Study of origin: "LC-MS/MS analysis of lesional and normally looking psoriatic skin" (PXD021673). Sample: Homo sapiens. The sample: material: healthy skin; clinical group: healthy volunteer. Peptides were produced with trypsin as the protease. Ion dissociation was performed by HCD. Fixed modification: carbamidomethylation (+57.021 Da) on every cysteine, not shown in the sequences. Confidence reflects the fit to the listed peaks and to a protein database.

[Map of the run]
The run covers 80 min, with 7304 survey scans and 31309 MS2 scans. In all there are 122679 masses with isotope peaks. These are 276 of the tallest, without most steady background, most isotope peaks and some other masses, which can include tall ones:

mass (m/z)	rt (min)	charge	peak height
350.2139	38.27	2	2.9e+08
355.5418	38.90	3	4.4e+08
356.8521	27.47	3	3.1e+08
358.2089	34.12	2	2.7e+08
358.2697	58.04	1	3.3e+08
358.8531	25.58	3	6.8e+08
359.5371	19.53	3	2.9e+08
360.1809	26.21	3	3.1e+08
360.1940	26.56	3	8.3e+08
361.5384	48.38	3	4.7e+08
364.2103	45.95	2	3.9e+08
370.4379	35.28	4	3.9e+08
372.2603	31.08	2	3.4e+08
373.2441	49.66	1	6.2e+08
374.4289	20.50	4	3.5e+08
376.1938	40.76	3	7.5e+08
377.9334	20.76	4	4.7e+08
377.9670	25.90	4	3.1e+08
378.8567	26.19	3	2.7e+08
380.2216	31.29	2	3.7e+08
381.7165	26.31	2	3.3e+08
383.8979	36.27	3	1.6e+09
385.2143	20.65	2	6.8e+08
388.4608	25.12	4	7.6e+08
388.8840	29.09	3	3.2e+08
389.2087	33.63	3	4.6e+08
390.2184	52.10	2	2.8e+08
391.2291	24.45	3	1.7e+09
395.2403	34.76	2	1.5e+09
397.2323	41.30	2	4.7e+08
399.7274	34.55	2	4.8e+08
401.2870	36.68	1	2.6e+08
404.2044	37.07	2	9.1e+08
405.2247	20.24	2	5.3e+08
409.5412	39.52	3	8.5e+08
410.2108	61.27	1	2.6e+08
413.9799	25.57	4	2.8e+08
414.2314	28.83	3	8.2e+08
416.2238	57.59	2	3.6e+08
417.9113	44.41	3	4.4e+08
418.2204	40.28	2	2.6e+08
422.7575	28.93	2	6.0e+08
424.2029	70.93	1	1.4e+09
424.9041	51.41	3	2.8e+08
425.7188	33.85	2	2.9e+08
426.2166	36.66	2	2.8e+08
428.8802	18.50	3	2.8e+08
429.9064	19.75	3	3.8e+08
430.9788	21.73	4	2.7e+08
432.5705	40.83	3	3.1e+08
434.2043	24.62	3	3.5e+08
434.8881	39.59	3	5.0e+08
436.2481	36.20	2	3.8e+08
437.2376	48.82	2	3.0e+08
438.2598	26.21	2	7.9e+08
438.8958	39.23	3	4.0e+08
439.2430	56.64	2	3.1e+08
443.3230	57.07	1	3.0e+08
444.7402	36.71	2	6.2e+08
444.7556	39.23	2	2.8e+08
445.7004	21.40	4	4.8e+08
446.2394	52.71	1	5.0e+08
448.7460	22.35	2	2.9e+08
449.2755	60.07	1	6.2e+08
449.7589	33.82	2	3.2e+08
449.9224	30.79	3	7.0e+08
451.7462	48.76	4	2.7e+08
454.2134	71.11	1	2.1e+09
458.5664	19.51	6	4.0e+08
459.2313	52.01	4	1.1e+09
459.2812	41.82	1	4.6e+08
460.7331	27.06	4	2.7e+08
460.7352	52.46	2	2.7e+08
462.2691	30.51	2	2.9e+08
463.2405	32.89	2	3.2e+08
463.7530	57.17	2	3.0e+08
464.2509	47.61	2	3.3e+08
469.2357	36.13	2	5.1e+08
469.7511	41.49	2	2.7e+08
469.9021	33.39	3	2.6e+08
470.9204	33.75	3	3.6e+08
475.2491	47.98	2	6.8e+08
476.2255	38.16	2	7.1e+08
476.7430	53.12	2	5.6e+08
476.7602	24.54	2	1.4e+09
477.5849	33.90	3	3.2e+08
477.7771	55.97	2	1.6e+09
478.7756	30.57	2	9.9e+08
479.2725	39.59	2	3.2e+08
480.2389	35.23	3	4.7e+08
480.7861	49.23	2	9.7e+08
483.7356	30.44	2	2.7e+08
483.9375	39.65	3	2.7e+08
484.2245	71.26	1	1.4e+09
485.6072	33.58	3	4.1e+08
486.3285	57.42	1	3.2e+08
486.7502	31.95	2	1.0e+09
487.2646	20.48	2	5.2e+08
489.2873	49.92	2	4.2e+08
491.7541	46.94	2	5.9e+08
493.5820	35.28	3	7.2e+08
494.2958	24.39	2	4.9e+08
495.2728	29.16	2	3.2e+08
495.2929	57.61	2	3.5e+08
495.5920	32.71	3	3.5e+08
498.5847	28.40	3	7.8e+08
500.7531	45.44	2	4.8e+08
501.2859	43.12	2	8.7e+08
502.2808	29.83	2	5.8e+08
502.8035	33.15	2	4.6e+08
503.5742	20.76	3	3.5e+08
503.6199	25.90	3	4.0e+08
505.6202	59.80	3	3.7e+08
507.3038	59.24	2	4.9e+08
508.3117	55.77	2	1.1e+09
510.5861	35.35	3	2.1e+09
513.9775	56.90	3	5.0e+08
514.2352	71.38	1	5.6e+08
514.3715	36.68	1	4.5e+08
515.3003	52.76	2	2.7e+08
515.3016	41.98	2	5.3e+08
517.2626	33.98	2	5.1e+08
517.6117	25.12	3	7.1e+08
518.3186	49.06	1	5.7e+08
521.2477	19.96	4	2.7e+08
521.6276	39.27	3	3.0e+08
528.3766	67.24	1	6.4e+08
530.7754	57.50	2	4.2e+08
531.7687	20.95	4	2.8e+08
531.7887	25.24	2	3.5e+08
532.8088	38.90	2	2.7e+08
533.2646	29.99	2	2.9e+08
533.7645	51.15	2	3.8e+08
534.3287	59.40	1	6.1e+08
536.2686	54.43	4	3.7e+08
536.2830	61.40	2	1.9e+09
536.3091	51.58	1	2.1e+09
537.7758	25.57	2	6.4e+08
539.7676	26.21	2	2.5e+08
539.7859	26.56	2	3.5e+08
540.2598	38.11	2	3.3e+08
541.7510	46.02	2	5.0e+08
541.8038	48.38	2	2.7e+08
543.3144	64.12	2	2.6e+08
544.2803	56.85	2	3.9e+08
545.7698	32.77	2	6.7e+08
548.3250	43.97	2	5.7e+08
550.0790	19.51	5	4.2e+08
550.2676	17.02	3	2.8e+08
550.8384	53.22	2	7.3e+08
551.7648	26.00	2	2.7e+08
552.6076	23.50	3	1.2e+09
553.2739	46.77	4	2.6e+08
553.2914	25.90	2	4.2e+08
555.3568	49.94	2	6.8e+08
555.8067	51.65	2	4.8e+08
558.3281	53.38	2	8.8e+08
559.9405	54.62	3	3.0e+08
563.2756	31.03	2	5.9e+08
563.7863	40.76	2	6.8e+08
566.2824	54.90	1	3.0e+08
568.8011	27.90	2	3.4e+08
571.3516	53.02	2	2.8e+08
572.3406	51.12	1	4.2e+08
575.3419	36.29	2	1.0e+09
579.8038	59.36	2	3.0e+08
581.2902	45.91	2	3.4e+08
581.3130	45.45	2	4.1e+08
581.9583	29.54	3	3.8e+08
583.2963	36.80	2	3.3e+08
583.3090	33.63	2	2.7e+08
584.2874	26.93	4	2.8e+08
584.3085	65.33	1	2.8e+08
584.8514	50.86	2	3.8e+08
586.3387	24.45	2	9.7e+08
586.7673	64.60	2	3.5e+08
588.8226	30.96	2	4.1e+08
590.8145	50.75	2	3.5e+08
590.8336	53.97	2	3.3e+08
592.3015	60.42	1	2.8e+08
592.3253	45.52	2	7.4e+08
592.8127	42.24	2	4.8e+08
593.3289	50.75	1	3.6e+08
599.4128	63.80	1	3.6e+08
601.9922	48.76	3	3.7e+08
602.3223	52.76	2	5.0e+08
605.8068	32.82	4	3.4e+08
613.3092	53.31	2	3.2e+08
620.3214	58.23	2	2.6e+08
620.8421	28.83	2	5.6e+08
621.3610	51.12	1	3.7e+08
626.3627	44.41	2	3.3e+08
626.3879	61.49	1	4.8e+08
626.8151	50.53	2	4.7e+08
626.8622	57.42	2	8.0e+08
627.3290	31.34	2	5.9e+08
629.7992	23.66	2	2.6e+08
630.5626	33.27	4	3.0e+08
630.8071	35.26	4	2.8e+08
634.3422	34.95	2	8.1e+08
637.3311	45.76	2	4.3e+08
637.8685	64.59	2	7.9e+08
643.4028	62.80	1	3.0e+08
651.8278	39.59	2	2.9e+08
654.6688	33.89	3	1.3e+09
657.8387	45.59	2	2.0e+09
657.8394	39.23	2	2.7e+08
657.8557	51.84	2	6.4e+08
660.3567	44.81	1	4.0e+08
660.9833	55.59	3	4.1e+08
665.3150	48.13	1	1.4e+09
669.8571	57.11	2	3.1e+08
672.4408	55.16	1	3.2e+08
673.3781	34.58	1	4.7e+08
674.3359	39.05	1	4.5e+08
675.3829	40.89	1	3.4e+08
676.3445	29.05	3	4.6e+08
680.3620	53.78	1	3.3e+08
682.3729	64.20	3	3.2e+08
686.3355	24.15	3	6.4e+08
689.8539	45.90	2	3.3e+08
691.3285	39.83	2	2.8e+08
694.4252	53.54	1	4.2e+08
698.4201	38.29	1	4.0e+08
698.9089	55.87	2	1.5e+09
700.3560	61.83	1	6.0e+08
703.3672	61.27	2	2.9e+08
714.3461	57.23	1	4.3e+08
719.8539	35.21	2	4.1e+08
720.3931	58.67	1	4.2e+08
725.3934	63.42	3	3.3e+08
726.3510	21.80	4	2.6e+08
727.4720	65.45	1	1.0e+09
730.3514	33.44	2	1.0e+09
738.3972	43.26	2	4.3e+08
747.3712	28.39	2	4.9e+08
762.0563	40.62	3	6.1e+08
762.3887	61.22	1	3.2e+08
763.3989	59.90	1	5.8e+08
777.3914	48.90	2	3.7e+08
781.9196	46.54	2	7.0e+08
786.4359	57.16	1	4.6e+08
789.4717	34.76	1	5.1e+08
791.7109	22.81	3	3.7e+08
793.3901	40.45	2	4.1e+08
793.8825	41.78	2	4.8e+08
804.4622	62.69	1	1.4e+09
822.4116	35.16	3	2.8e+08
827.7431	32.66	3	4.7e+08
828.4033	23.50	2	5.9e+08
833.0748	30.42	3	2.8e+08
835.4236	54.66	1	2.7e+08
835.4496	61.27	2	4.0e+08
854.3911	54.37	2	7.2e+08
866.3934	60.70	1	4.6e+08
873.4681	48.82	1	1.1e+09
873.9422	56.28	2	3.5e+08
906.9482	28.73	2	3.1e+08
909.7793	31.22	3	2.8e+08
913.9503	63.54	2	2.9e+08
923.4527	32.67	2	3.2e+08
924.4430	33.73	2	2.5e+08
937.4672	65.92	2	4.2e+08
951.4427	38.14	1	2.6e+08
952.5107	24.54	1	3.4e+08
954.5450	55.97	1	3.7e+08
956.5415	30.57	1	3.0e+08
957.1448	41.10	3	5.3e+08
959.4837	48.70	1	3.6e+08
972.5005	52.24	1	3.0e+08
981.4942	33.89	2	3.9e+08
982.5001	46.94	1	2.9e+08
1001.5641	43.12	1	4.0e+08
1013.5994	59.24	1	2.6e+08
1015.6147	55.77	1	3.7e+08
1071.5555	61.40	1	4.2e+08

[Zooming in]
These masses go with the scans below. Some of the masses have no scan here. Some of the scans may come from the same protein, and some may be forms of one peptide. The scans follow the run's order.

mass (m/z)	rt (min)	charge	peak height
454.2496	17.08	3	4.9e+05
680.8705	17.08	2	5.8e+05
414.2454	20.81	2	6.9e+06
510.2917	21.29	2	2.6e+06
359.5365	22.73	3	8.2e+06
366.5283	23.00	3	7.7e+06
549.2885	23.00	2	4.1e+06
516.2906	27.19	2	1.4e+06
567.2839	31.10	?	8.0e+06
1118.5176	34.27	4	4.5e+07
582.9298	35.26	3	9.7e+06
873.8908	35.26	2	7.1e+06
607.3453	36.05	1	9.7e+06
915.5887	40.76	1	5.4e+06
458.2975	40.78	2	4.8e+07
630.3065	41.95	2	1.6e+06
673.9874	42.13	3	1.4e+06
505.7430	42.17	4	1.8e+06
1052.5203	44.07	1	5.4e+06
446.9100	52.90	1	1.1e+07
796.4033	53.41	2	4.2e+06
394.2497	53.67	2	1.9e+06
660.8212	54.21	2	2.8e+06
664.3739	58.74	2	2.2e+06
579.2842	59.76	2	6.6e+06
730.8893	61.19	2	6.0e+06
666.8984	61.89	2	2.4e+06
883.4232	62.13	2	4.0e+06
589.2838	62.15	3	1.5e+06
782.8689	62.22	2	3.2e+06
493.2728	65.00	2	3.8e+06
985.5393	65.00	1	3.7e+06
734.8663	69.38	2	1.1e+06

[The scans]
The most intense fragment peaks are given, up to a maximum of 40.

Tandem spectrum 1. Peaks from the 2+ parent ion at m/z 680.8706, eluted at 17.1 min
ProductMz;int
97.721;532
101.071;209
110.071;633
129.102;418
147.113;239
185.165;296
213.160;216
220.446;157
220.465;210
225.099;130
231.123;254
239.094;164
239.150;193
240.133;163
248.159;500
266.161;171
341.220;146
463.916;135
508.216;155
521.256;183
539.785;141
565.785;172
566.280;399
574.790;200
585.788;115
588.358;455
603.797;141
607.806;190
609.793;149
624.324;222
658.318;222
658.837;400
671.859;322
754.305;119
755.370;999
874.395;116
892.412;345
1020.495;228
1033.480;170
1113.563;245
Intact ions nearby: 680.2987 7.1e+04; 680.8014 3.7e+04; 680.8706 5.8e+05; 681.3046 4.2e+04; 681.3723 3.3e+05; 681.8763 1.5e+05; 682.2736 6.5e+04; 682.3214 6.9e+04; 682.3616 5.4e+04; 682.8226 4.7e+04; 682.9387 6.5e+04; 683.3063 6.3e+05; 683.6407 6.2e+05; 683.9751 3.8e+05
Fragment annotation: 147.113 = y1 | 248.159 = y2 | 521.256 = y5 | 658.318 = y6 | 755.370 = y7 | 892.412 = y8 | 574.790 = y10++ | 624.324 = y11++ | 213.160 = b2 | 341.220 = b3 | 1113.563 = b10 | 607.806 = b11++ | 129.102 = y1-H2O | 565.785 = y10-H2O++ | 566.280 = y10-NH3++ | 588.358 = b5-H2O | 185.165 = a2 | 671.859 = precursor-H2O++ | 266.161 = int. KH | 508.216 = int. PHTGD | 101.071 = Q immonium | 110.071 = H immonium
Proposed sequence: IVQKHPHTGDTK (confidence 0.99)

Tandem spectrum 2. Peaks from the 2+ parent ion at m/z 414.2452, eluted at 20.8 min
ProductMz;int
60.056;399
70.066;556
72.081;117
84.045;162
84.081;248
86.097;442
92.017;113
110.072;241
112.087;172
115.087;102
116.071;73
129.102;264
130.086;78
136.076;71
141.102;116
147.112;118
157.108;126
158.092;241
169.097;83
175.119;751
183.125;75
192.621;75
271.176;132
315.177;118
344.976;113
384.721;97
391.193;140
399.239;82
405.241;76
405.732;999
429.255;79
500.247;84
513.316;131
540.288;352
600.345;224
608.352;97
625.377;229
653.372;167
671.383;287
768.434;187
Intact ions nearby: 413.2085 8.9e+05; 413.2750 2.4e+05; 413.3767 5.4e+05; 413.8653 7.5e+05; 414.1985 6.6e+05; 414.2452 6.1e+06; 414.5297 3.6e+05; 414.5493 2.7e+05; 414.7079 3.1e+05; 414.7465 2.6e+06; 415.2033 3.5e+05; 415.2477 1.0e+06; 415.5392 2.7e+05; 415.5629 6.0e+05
Fragment annotation: 175.119 = y1 | 513.316 = y4 | 600.345 = y5 | 671.383 = y6 | 315.177 = b3 | 540.288 = b5 | 653.372 = b6 | 157.108 = y1-H2O | 158.092 = y1-NH3 | 271.176 = y2-NH3 | 625.377 = a6 | 405.241 = precursor-H2O++ | 405.732 = precursor-NH3++ | 70.066 = P immonium | 84.045 = Q-NH3 immonium | 86.097 = L/I immonium | 112.087 = R-NH3 immonium
Proposed sequence: RASPQLR (confidence 0.99)

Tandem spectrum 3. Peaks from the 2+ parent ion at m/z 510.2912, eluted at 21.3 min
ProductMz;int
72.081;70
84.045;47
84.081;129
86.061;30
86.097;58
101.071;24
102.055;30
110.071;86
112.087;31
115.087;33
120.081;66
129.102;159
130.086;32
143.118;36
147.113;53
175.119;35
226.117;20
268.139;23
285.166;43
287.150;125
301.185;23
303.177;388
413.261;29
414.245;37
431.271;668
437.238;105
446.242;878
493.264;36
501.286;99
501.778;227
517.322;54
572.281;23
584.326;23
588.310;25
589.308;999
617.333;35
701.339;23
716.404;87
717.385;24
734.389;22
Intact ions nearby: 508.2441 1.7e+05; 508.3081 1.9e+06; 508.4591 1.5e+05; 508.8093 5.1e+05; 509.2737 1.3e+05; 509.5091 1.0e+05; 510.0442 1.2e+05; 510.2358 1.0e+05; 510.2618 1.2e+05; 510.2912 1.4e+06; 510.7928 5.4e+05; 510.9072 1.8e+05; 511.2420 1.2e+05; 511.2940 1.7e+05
Fragment annotation: 147.113 = y1 | 431.271 = y3 | 617.333 = y5 | 716.404 = y6 | 589.308 = b5 | 437.238 = b7++ | 129.102 = y1-H2O | 130.086 = y1-NH3 | 413.261 = y3-H2O | 414.245 = y3-NH3 | 287.150 = b2-NH3 | 572.281 = b5-NH3 | 501.286 = precursor-H2O++ | 501.778 = precursor-NH3++ | 285.166 = int. QR | 72.081 = V immonium | 84.045 = Q-NH3 immonium | 84.081 = K-NH3 immonium | 101.071 = Q immonium | 112.087 = R-NH3 immonium | 120.081 = F immonium
Proposed sequence: FRVADQRK (confidence 0.95)

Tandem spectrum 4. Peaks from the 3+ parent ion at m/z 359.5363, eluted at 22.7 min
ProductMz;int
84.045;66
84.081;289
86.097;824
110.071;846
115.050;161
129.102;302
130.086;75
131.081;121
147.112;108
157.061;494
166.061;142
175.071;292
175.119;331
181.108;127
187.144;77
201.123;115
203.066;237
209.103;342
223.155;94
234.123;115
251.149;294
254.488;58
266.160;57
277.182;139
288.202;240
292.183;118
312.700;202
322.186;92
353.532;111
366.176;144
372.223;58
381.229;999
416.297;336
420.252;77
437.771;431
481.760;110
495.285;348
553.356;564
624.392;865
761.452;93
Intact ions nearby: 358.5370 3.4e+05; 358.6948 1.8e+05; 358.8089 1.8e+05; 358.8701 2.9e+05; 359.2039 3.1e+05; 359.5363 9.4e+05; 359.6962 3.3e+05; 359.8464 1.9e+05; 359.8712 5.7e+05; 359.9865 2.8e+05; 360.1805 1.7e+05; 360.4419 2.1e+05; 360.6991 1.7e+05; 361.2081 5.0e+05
Fragment annotation: 147.112 = y1 | 553.356 = y4 | 277.182 = y4++ | 624.392 = y5 | 312.700 = y5++ | 761.452 = y6 | 381.229 = y6++ | 254.488 = y6+++ | 437.771 = y7++ | 292.183 = y7+++ | 495.285 = y8++ | 203.066 = b2 | 129.102 = y1-H2O | 130.086 = y1-NH3 | 175.071 = a2 | 353.532 = precursor-H2O+++ | 181.108 = int. HA-CO | 209.103 = int. HA | 223.155 = int. LH-CO | 251.149 = int. LH | 322.186 = int. LHA | 366.176 = int. DLH | 84.081 = K-NH3 immonium | 86.097 = L/I immonium | 110.071 = H immonium
Proposed sequence: SDLHALHRK (confidence 0.50); SDHLALHRK (confidence 0.25); none of these (confidence 0.25)

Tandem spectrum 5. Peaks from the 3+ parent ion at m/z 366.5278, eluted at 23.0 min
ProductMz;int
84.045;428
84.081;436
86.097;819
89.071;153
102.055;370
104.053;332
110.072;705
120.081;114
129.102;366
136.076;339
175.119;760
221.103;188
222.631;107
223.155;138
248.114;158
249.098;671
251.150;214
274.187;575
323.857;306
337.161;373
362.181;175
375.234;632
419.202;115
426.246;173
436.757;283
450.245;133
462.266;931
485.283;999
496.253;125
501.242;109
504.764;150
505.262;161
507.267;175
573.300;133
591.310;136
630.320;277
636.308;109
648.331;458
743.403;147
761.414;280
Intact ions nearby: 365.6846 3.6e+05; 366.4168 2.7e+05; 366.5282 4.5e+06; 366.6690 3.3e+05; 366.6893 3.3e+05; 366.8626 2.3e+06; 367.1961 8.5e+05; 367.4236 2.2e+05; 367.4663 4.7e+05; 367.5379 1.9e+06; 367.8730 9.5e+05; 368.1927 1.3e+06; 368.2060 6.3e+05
Fragment annotation: 175.119 = y1 | 274.187 = y2 | 375.234 = y3 | 462.266 = y4 | 591.310 = y5 | 648.331 = y6 | 761.414 = y7 | 337.161 = b3 | 450.245 = b4 | 507.267 = b5 | 636.308 = b6 | 222.631 = y4-H2O++ | 573.300 = y5-H2O | 630.320 = y6-H2O | 743.403 = y7-H2O | 504.764 = y9-H2O++ | 505.262 = y9-NH3++ | 223.155 = int. HL-CO | 251.150 = int. HL | 84.045 = E-H2O immonium | 86.097 = L/I immonium | 102.055 = E immonium | 110.072 = H immonium
Proposed sequence: AQHLGESTVR (confidence 0.99)

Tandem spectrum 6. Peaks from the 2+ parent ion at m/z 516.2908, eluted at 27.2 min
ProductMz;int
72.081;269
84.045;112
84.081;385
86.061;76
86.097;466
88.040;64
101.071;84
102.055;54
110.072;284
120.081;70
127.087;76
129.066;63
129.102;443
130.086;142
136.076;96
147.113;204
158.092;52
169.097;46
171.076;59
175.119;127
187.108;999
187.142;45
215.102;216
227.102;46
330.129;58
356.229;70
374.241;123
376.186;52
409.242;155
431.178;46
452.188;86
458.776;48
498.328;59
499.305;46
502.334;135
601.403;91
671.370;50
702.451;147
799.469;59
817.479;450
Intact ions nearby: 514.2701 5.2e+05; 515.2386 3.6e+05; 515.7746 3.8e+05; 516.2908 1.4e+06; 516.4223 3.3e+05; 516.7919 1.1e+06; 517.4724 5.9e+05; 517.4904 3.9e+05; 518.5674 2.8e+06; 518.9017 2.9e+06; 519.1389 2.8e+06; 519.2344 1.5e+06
Fragment annotation: 147.113 = y1 | 374.241 = y4 | 502.334 = y5 | 601.403 = y6 | 702.451 = y7 | 817.479 = y8 | 409.242 = y8++ | 458.776 = y9++ | 215.102 = b2 | 330.129 = b3 | 431.178 = b4 | 129.102 = y1-H2O | 130.086 = y1-NH3 | 356.229 = y4-H2O | 799.469 = y8-H2O | 88.040 = a1 | 187.108 = a2 | 72.081 = V immonium | 84.081 = K-NH3 immonium | 86.097 = L/I immonium
Proposed sequence: DVDTVKGGLK (confidence 0.99)

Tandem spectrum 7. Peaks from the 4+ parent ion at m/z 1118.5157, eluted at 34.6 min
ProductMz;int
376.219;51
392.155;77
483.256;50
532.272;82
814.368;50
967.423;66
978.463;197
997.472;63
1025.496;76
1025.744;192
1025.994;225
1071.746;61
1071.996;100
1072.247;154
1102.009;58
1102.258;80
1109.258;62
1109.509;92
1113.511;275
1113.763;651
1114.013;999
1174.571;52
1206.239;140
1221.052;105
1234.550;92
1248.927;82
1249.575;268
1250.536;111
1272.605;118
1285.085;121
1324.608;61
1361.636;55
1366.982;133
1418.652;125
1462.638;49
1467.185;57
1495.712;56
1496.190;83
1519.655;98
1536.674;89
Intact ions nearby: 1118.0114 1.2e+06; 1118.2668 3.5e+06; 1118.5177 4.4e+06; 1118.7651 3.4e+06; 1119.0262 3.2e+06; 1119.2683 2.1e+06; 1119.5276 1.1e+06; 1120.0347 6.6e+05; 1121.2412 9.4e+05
Fragment annotation: none
Proposed sequence: no reliable match

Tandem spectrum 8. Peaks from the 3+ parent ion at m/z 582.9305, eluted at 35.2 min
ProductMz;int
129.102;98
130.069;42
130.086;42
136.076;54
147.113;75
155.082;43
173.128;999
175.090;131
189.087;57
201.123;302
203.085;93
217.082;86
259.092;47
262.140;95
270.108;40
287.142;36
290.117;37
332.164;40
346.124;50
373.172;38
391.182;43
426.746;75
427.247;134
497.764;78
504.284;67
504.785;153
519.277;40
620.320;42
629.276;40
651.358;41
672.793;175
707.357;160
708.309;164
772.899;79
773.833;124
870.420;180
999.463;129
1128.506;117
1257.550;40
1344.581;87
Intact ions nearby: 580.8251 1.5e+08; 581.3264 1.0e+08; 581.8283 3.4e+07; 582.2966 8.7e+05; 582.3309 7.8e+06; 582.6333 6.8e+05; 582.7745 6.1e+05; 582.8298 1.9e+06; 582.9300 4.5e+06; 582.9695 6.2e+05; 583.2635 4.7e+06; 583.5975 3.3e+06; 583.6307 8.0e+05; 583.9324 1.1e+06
Fragment annotation: 147.113 = y1 | 262.140 = y2 | 391.182 = y3 | 519.277 = y4 | 620.320 = y5 | 707.357 = y6 | 870.420 = y7 | 999.463 = y8 | 1128.506 = y9 | 1257.550 = y10 | 629.276 = y10++ | 1344.581 = y11 | 672.793 = y11++ | 708.309 = y12++ | 773.833 = y13++ | 201.123 = b2 | 332.164 = b3 | 129.102 = y1-H2O | 130.086 = y1-NH3 | 373.172 = y3-H2O | 173.128 = a2 | 175.090 = int. MA-CO | 189.087 = int. ST | 203.085 = int. MA | 217.082 = int. SE | 259.092 = int. EE | 290.117 = int. MAS | 346.124 = int. SEE | 136.076 = Y immonium
Proposed sequence: SLMASEEEYSTKEDK (confidence 0.99)

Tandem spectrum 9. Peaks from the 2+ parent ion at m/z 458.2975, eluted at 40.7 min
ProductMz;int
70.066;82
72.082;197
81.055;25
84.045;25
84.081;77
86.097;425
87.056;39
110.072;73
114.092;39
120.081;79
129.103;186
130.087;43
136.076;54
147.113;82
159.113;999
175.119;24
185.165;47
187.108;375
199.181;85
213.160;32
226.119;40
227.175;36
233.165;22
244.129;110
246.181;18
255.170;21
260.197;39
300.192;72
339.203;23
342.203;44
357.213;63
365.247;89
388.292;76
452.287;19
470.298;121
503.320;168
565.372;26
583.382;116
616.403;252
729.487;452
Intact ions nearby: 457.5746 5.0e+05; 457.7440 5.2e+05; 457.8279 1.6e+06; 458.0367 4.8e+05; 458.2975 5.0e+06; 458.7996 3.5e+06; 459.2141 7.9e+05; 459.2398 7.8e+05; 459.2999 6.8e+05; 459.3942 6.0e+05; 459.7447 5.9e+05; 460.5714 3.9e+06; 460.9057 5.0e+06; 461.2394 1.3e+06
Fragment annotation: 147.113 = y1 | 260.197 = y2 | 388.292 = y3 | 503.320 = y4 | 616.403 = y5 | 729.487 = y6 | 365.247 = y6++ | 187.108 = b2 | 300.192 = b3 | 129.103 = y1-H2O | 130.087 = y1-NH3 | 159.113 = a2 | 185.165 = int. VL-CO | 199.181 = int. LL-CO | 213.160 = int. VL | 227.175 = int. LL | 244.129 = int. DK | 342.203 = int. LLD | 357.213 = int. LDK | 470.298 = int. LLDK | 72.082 = V immonium | 84.081 = K-NH3 immonium | 86.097 = L/I immonium
Proposed sequence: SVLLDKIK (confidence 0.99)

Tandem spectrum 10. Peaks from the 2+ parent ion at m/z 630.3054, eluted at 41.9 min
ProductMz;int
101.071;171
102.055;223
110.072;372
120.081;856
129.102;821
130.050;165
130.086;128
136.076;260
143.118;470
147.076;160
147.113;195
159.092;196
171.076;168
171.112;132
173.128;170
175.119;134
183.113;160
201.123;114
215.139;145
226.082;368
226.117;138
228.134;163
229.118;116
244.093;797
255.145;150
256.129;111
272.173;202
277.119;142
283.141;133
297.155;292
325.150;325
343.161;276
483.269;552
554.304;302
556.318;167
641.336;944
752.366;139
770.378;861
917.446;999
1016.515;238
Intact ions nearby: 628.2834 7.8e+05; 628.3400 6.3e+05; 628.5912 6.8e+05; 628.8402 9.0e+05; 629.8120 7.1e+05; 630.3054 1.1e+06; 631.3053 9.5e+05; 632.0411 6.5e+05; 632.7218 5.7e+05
Fragment annotation: 175.119 = y1 | 272.173 = y2 | 483.269 = y4 | 554.304 = y5 | 641.336 = y6 | 770.378 = y7 | 917.446 = y8 | 1016.515 = y9 | 244.093 = b2 | 343.161 = b3 | 255.145 = y2-NH3 | 752.366 = y7-H2O | 226.082 = b2-H2O | 325.150 = b3-H2O | 102.055 = a1 | 256.129 = int. SAP | 277.119 = int. FE | 283.141 = int. APN | 120.081 = F immonium
Proposed sequence: ENVFESAPNPR (confidence 0.99)

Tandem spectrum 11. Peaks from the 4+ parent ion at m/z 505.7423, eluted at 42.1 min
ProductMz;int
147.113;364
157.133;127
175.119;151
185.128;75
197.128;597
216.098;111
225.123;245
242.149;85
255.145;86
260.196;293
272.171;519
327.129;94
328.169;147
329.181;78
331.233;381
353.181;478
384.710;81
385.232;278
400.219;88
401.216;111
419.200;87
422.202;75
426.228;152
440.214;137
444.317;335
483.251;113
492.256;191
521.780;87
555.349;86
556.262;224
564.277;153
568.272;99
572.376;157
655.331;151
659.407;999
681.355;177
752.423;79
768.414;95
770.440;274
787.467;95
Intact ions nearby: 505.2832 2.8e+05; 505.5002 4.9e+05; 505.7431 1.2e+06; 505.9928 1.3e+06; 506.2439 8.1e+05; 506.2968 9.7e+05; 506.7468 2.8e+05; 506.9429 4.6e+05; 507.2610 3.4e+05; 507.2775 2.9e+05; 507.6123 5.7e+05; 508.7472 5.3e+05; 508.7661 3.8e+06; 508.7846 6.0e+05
Fragment annotation: 175.119 = y1 | 272.171 = y2 | 401.216 = y3 | 564.277 = y4 | 419.200 = b3 | 556.262 = b4 | 655.331 = b5 | 328.169 = b5++ | 768.414 = b6 | 384.710 = b6++ | 492.256 = b8++ | 255.145 = y2-NH3 | 426.228 = b7-H2O++ | 483.251 = b8-H2O++ | 329.181 = int. ITN
Proposed sequence: RFDHVITNMNNNYEPR (confidence 0.99)

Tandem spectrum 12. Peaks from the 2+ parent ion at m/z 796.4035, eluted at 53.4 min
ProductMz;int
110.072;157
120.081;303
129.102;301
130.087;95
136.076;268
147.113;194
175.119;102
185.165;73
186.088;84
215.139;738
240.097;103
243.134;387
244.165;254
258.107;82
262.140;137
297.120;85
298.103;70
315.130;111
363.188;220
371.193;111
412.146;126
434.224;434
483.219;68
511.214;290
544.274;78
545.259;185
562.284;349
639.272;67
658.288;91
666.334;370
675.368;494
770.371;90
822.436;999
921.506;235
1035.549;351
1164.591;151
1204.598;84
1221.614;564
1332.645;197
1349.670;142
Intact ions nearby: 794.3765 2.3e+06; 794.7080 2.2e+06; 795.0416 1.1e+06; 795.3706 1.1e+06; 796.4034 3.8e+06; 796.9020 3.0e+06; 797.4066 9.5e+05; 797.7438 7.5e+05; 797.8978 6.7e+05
Fragment annotation: 147.113 = y1 | 262.140 = y2 | 363.188 = y3 | 434.224 = y4 | 562.284 = y5 | 675.368 = y6 | 822.436 = y7 | 921.506 = y8 | 1035.549 = y9 | 1164.591 = y10 | 1221.614 = y11 | 1349.670 = y12 | 243.134 = b2 | 371.193 = b3 | 770.371 = b7 | 129.102 = y1-H2O | 130.087 = y1-NH3 | 544.274 = y5-H2O | 545.259 = y5-NH3 | 1332.645 = y12-NH3 | 666.334 = y12-H2O++ | 215.139 = a2 | 186.088 = int. QG | 240.097 = int. EQ-H2O | 258.107 = int. EQ | 297.120 = int. EQG-H2O | 315.130 = int. EQG | 120.081 = F immonium
Proposed sequence: LEQGENVFLQATDK (confidence 0.99)

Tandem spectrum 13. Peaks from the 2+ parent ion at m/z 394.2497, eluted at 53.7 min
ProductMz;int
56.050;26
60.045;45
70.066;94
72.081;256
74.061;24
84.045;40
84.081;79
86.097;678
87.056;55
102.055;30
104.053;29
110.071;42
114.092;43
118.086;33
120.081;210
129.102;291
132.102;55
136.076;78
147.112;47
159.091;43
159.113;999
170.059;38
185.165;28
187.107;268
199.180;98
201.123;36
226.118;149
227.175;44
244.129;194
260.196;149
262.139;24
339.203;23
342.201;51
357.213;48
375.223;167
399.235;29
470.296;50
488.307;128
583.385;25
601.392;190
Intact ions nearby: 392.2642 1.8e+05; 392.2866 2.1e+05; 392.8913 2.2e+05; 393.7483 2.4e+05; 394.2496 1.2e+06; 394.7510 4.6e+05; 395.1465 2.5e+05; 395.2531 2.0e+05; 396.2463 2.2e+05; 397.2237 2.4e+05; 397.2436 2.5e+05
Compared with scan 9, the neutral mass is about 128.10 Da lighter. Recurring here: scan 9's b2. Moved by the same mass: scan 9's y2 to 132.102 (y1 here), y3 to 260.196 (y2 here), y4 to 375.223 (y3 here), y5 to 488.307 (y4 here), y6 to 601.392 (y5 here).
Fragment annotation: 132.102 = y1 | 260.196 = y2 | 375.223 = y3 | 488.307 = y4 | 601.392 = y5 | 187.107 = b2 | 114.092 = y1-H2O | 357.213 = y3-H2O | 470.296 = y4-H2O | 583.385 = y5-H2O | 60.045 = a1 | 159.113 = a2 | 199.180 = int. LL-CO | 227.175 = int. LL | 244.129 = int. DK | 342.201 = int. LLD | 72.081 = V immonium | 84.081 = K-NH3 immonium | 86.097 = L/I immonium
Proposed sequence: SVLLDKI (confidence 0.99)

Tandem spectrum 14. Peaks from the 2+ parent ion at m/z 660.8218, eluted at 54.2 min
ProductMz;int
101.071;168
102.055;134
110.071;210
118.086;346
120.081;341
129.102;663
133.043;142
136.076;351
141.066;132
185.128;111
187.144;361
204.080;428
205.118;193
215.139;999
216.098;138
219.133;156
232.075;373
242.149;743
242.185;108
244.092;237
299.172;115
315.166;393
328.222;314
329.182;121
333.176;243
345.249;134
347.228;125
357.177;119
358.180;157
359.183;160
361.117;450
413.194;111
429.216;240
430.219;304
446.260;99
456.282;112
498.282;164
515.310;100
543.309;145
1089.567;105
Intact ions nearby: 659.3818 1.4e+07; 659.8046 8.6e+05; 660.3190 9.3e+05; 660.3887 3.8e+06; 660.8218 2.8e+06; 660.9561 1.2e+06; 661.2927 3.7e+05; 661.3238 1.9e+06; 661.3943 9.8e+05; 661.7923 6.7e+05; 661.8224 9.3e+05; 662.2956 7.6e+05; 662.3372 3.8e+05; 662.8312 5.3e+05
Fragment annotation: 118.086 = y1 | 219.133 = y2 | 347.228 = y3 | 1089.567 = y9 | 232.075 = b2 | 361.117 = b3 | 133.043 = a1 | 204.080 = a2 | 102.055 = E immonium
Proposed sequence: CAELEEELKTV (confidence 0.99)

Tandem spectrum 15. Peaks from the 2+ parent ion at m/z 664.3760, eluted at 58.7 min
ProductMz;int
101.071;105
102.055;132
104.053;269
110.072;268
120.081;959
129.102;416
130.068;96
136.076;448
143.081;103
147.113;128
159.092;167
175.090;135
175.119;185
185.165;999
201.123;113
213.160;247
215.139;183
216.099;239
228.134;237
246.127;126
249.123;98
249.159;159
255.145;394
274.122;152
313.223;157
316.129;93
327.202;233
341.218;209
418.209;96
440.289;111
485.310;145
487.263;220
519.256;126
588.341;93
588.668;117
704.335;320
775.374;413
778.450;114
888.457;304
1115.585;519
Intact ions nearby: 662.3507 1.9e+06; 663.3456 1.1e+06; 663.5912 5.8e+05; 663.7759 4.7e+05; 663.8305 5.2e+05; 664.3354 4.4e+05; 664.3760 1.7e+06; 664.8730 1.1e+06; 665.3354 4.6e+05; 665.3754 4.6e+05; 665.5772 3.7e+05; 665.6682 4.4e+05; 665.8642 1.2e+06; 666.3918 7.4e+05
Fragment annotation: 255.145 = y2 | 418.209 = y3 | 519.256 = y4 | 704.335 = y6 | 775.374 = y7 | 888.457 = y8 | 1115.585 = y11 | 213.160 = b2 | 327.202 = b4 | 440.289 = b5 | 185.165 = a2 | 228.134 = int. IGG | 341.218 = int. IGGL | 101.071 = Q immonium | 110.072 = H immonium | 136.076 = Y immonium
Proposed sequence: VIGGLLAGQTYHV (confidence 0.90)

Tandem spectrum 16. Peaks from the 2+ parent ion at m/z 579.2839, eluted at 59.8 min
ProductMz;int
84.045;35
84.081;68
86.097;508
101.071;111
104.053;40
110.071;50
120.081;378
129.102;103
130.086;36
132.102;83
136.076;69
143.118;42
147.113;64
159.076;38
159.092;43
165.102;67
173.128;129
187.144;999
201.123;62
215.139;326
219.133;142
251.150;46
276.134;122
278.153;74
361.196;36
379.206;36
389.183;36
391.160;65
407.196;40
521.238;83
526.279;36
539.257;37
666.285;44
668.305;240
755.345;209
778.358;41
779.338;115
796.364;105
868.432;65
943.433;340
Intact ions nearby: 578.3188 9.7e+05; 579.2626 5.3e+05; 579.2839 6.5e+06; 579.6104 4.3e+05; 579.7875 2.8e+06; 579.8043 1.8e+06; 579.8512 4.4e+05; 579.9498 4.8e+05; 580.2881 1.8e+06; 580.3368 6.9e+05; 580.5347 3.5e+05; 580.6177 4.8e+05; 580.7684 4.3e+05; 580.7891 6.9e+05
Fragment annotation: 147.113 = y1 | 278.153 = y2 | 407.196 = y3 | 521.238 = y4 | 668.305 = y5 | 796.364 = y6 | 943.433 = y7 | 215.139 = b2 | 129.102 = y1-H2O | 130.086 = y1-NH3 | 389.183 = y3-H2O | 778.358 = y6-H2O | 779.338 = y6-NH3 | 187.144 = a2 | 276.134 = int. FQ | 391.160 = int. FNE | 84.045 = E-H2O immonium | 84.081 = K-NH3 immonium | 86.097 = L/I immonium | 101.071 = Q immonium | 104.053 = M immonium | 120.081 = F immonium
Proposed sequence: TLFQFNEMK (confidence 0.90)

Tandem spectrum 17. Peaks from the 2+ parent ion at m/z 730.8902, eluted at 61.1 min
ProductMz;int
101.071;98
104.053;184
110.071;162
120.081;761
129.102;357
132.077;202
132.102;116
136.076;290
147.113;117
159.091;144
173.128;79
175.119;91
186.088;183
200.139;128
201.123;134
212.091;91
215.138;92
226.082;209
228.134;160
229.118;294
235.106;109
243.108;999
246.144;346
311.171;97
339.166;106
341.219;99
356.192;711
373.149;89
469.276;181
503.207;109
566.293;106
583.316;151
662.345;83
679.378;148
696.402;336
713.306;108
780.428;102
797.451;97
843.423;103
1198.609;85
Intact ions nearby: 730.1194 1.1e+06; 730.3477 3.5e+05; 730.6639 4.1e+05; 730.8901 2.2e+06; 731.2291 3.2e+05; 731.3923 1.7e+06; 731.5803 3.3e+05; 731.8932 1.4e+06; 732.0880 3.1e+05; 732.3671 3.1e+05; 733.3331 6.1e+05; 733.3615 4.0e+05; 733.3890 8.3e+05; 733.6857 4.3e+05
Fragment annotation: none
Proposed sequence: unassigned

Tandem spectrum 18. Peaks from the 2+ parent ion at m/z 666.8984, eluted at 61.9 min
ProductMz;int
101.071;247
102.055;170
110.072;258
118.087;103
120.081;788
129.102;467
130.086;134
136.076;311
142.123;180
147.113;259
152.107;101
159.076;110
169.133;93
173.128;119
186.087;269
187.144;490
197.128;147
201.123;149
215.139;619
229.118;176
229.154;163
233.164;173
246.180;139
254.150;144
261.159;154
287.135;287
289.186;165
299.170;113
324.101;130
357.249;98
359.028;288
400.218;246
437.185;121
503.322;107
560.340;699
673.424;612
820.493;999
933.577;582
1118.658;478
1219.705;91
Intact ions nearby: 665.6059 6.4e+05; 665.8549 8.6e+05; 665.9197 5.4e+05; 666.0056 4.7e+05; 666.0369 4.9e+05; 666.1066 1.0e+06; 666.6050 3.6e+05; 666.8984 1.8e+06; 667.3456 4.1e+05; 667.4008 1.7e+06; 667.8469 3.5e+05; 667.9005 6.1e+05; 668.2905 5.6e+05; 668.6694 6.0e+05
Fragment annotation: 147.113 = y1 | 246.180 = y2 | 503.322 = y5 | 560.340 = y6 | 673.424 = y7 | 820.493 = y8 | 933.577 = y9 | 1118.658 = y11 | 1219.705 = y12 | 215.139 = b2 | 400.218 = b4 | 129.102 = y1-H2O | 130.086 = y1-NH3 | 229.154 = y2-NH3 | 197.128 = b2-H2O | 254.150 = b3-H2O | 187.144 = a2 | 159.076 = int. TG | 173.128 = int. SI-CO | 186.087 = int. GQ | 201.123 = int. SI | 233.164 = int. LF-CO | 261.159 = int. LF | 287.135 = int. TGQ | 299.170 = int. GQL | 101.071 = Q immonium | 120.081 = F immonium
Proposed sequence: LTGQLFLGGSIVK (confidence 0.99)

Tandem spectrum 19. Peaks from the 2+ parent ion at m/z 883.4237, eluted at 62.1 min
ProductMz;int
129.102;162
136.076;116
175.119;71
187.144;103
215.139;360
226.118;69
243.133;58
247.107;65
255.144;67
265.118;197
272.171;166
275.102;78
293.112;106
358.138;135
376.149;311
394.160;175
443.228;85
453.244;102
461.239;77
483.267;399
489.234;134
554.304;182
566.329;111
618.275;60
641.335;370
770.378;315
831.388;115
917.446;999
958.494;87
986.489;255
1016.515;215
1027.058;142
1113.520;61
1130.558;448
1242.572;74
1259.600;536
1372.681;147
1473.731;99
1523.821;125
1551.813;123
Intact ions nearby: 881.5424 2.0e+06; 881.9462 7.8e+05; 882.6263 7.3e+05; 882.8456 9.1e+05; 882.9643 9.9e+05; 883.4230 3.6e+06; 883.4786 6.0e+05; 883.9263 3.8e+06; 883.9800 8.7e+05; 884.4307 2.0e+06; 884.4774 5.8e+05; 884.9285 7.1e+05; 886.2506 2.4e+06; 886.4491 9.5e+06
Compared with scan 10, this peptide measures about 506.24 Da heavier. The peaks in common include that scan's y1, y2, y4, y5, y6, y7, y8 and y9.
Fragment annotation: 175.119 = y1 | 272.171 = y2 | 483.267 = y4 | 554.304 = y5 | 641.335 = y6 | 770.378 = y7 | 917.446 = y8 | 1016.515 = y9 | 1130.558 = y10 | 1259.600 = y11 | 1372.681 = y12 | 1473.731 = y13 | 293.112 = b2 | 394.160 = b3 | 255.144 = y2-NH3 | 1242.572 = y11-NH3 | 275.102 = b2-H2O | 376.149 = b3-H2O | 489.234 = b4-H2O | 618.275 = b5-H2O | 831.388 = b7-H2O | 265.118 = a2 | 187.144 = int. TI-CO | 215.139 = int. TI | 243.133 = int. IE | 136.076 = Y immonium
Proposed sequence: EYTIENVFESAPNPR (confidence 0.99)

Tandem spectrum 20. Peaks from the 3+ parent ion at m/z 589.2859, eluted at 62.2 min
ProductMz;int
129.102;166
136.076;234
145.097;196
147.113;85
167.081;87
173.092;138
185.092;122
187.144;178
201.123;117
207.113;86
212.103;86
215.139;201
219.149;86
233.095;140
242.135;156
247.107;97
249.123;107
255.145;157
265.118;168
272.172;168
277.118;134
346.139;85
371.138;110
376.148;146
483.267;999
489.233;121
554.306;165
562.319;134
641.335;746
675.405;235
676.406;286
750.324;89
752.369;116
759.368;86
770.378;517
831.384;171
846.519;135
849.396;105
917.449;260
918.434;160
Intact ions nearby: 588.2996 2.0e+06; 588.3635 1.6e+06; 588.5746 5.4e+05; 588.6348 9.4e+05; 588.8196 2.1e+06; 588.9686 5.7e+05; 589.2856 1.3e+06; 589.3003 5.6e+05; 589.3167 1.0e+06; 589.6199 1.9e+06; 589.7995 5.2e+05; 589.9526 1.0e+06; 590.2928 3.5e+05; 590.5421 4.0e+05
The same neutral mass as scan 19, at another charge and at about the same time. Recurring here: scan 19's y2, y4, y5, y6, y7 and y8.
Fragment annotation: 272.172 = y2 | 483.267 = y4 | 242.135 = y4++ | 554.306 = y5 | 641.335 = y6 | 770.378 = y7 | 917.449 = y8 | 750.324 = b6 | 849.396 = b7 | 255.145 = y2-NH3 | 752.369 = y7-H2O | 376.148 = b3-H2O | 489.233 = b4-H2O | 831.384 = b7-H2O | 265.118 = a2 | 187.144 = int. TI-CO | 212.103 = int. PN | 215.139 = int. TI | 249.123 = int. FE-CO | 277.118 = int. FE | 136.076 = Y immonium
Proposed sequence: EYTIENVFESAPNPR (confidence 0.99)

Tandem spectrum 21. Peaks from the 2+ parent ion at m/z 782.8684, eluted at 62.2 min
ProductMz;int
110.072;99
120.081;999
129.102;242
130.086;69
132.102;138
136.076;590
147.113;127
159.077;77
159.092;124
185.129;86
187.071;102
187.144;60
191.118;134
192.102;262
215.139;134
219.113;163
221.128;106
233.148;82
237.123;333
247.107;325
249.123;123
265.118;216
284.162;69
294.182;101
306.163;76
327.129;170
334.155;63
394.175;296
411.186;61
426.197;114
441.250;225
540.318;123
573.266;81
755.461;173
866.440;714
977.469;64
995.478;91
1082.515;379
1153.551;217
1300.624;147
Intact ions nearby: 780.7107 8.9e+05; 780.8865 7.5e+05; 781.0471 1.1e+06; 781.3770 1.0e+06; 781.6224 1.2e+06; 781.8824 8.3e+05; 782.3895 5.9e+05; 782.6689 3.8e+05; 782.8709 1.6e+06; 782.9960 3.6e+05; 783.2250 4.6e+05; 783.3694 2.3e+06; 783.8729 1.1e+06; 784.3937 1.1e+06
Fragment annotation: 147.113 = y1 | 294.182 = y2 | 441.250 = y3 | 540.318 = y4 | 866.440 = y7 | 995.478 = y8 | 1082.515 = y9 | 1153.551 = y10 | 1300.624 = y11 | 265.118 = b2 | 129.102 = y1-H2O | 130.086 = y1-NH3 | 977.469 = y8-H2O | 247.107 = b2-H2O | 394.175 = b3-H2O | 237.123 = a2 | 159.077 = int. AS | 191.118 = int. FA-CO | 219.113 = int. FA | 221.128 = int. TF-CO | 249.123 = int. TF | 327.129 = int. PND | 426.197 = int. PNDV | 573.266 = int. PNDVF | 120.081 = F immonium | 136.076 = Y immonium
Proposed sequence: YTFASEPNDVFFK (confidence 0.99)

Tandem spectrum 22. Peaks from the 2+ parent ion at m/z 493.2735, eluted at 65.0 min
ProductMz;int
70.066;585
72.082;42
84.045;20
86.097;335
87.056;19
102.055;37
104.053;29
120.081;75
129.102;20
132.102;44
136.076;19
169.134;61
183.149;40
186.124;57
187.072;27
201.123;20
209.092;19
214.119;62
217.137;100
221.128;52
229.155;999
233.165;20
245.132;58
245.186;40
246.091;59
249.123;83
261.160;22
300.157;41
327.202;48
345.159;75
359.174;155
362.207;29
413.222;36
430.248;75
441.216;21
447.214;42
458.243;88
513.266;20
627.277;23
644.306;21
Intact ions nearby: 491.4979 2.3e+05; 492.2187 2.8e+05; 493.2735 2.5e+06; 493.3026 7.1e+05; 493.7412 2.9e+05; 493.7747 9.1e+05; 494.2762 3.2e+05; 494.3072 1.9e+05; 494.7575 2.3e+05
Fragment annotation: 132.102 = y1 | 229.155 = y2 | 245.132 = b2 | 359.174 = b3 | 458.243 = b4 | 441.216 = b4-NH3 | 217.137 = a2 | 430.248 = a4 | 186.124 = int. NV-CO | 187.072 = int. GE | 214.119 = int. NV | 246.091 = int. MN | 300.157 = int. IGE | 327.202 = int. NVI | 345.159 = int. MNV | 70.066 = P immonium | 72.082 = V immonium | 84.045 = E-H2O immonium | 86.097 = L/I immonium | 87.056 = N immonium | 102.055 = E immonium | 104.053 = M immonium
Proposed sequence: IMNVIGEPI (confidence 0.98)

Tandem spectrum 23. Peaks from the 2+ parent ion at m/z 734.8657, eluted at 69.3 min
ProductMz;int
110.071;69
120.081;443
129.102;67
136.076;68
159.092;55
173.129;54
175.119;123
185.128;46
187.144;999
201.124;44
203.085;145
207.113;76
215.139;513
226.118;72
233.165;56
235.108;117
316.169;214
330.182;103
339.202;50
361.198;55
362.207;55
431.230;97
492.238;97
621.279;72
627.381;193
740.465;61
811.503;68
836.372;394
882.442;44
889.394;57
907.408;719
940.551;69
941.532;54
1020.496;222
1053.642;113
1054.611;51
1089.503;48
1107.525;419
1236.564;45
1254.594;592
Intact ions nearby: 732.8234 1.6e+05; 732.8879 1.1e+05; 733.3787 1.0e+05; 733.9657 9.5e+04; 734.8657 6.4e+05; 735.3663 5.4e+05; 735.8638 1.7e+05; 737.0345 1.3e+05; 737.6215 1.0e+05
Fragment annotation: 175.119 = y1 | 361.198 = y2 | 492.238 = y3 | 621.279 = y4 | 836.372 = y6 | 907.408 = y7 | 1020.496 = y8 | 1107.525 = y9 | 1254.594 = y10 | 215.139 = b2 | 362.207 = b3 | 889.394 = y7-H2O | 431.230 = b4-H2O | 187.144 = a2 | 173.129 = int. SL-CO | 185.128 = int. LA | 201.124 = int. SL | 207.113 = int. FS-CO | 235.108 = int. FS | 120.081 = F immonium | 159.092 = W immonium
Proposed sequence: TIFSLATNEMWR (confidence 0.99)

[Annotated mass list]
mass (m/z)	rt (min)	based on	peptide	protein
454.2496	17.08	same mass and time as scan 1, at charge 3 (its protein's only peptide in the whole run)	IVQKHPHTGDTK	DAP (rests on one peptide)
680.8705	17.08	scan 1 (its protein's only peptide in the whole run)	IVQKHPHTGDTK	DAP (rests on one peptide)
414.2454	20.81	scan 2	RASPQLR	COL6A3
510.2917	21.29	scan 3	FRVADQRK	COX6C
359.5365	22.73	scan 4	SDLHALHRK (only a guess)	-
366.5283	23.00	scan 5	AQHLGESTVR	ATP5F1B
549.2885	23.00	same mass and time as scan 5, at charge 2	AQHLGESTVR	ATP5F1B
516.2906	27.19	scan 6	DVDTVKGGLK	SELENBP1
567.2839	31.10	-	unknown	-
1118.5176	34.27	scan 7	unknown	-
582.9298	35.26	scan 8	SLMASEEEYSTKEDK	a variant or close relative of TPM1
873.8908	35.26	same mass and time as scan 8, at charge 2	SLMASEEEYSTKEDK	a variant or close relative of TPM1
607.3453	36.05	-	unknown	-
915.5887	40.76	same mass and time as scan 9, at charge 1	SVLLDKIK	COL6A3
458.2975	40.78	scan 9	SVLLDKIK	COL6A3
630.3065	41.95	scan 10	ENVFESAPNPR	COL6A3
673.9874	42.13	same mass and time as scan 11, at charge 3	RFDHVITNMNNNYEPR	C1QB
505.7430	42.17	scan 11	RFDHVITNMNNNYEPR	C1QB
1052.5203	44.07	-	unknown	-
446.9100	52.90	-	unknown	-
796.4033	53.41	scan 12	LEQGENVFLQATDK	C1QB
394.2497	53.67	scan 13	SVLLDKI	COL6A3
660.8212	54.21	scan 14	CAELEEELKTV	TPM1
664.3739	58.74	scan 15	VIGGLLAGQTYHV	COL6A3
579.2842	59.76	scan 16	TLFQFNEMK	COL6A3
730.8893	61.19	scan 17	unknown	-
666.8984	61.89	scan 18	LTGQLFLGGSIVK	SELENBP1
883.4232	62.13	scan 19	EYTIENVFESAPNPR	COL6A3
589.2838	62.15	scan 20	EYTIENVFESAPNPR	COL6A3
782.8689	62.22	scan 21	YTFASEPNDVFFK	COL6A3
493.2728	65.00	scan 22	IMNVIGEPI	ATP5F1B
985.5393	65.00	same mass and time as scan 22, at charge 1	IMNVIGEPI	ATP5F1B
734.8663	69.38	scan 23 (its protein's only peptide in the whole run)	TIFSLATNEMWR	SSBP1 (rests on one peptide)

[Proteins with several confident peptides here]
- Scans 2, 9, 10, 13, 15, 16, 19, 20 and 21: 8 peptides of Collagen alpha-3(VI) chain (COL6A3, P12111). These scans cover residues 2467-2474, 2521-2527, 2631-2639, 2720-2734, 2784-2796 and 3044-3056 of its 3177 residues.
- Scans 5 and 22: 2 peptides of ATP synthase F(1) complex subunit beta, mitochondrial (ATP5F1B, P06576). These scans cover residues 100-109 and 144-152 of its 529 residues.
- Scans 6 and 18: 2 peptides of Methanethiol oxidase (SELENBP1, Q13228). These scans cover residues 345-357 and 428-437 of its 472 residues.
- Scans 8 and 14: 2 peptides of Tropomyosin alpha-1 chain (TPM1, P09493) or of its close relatives.
- Scans 11 and 12: 2 peptides of Complement C1q subcomponent subunit B (C1QB, P02746). These scans cover residues 141-156 and 216-229 of its 253 residues.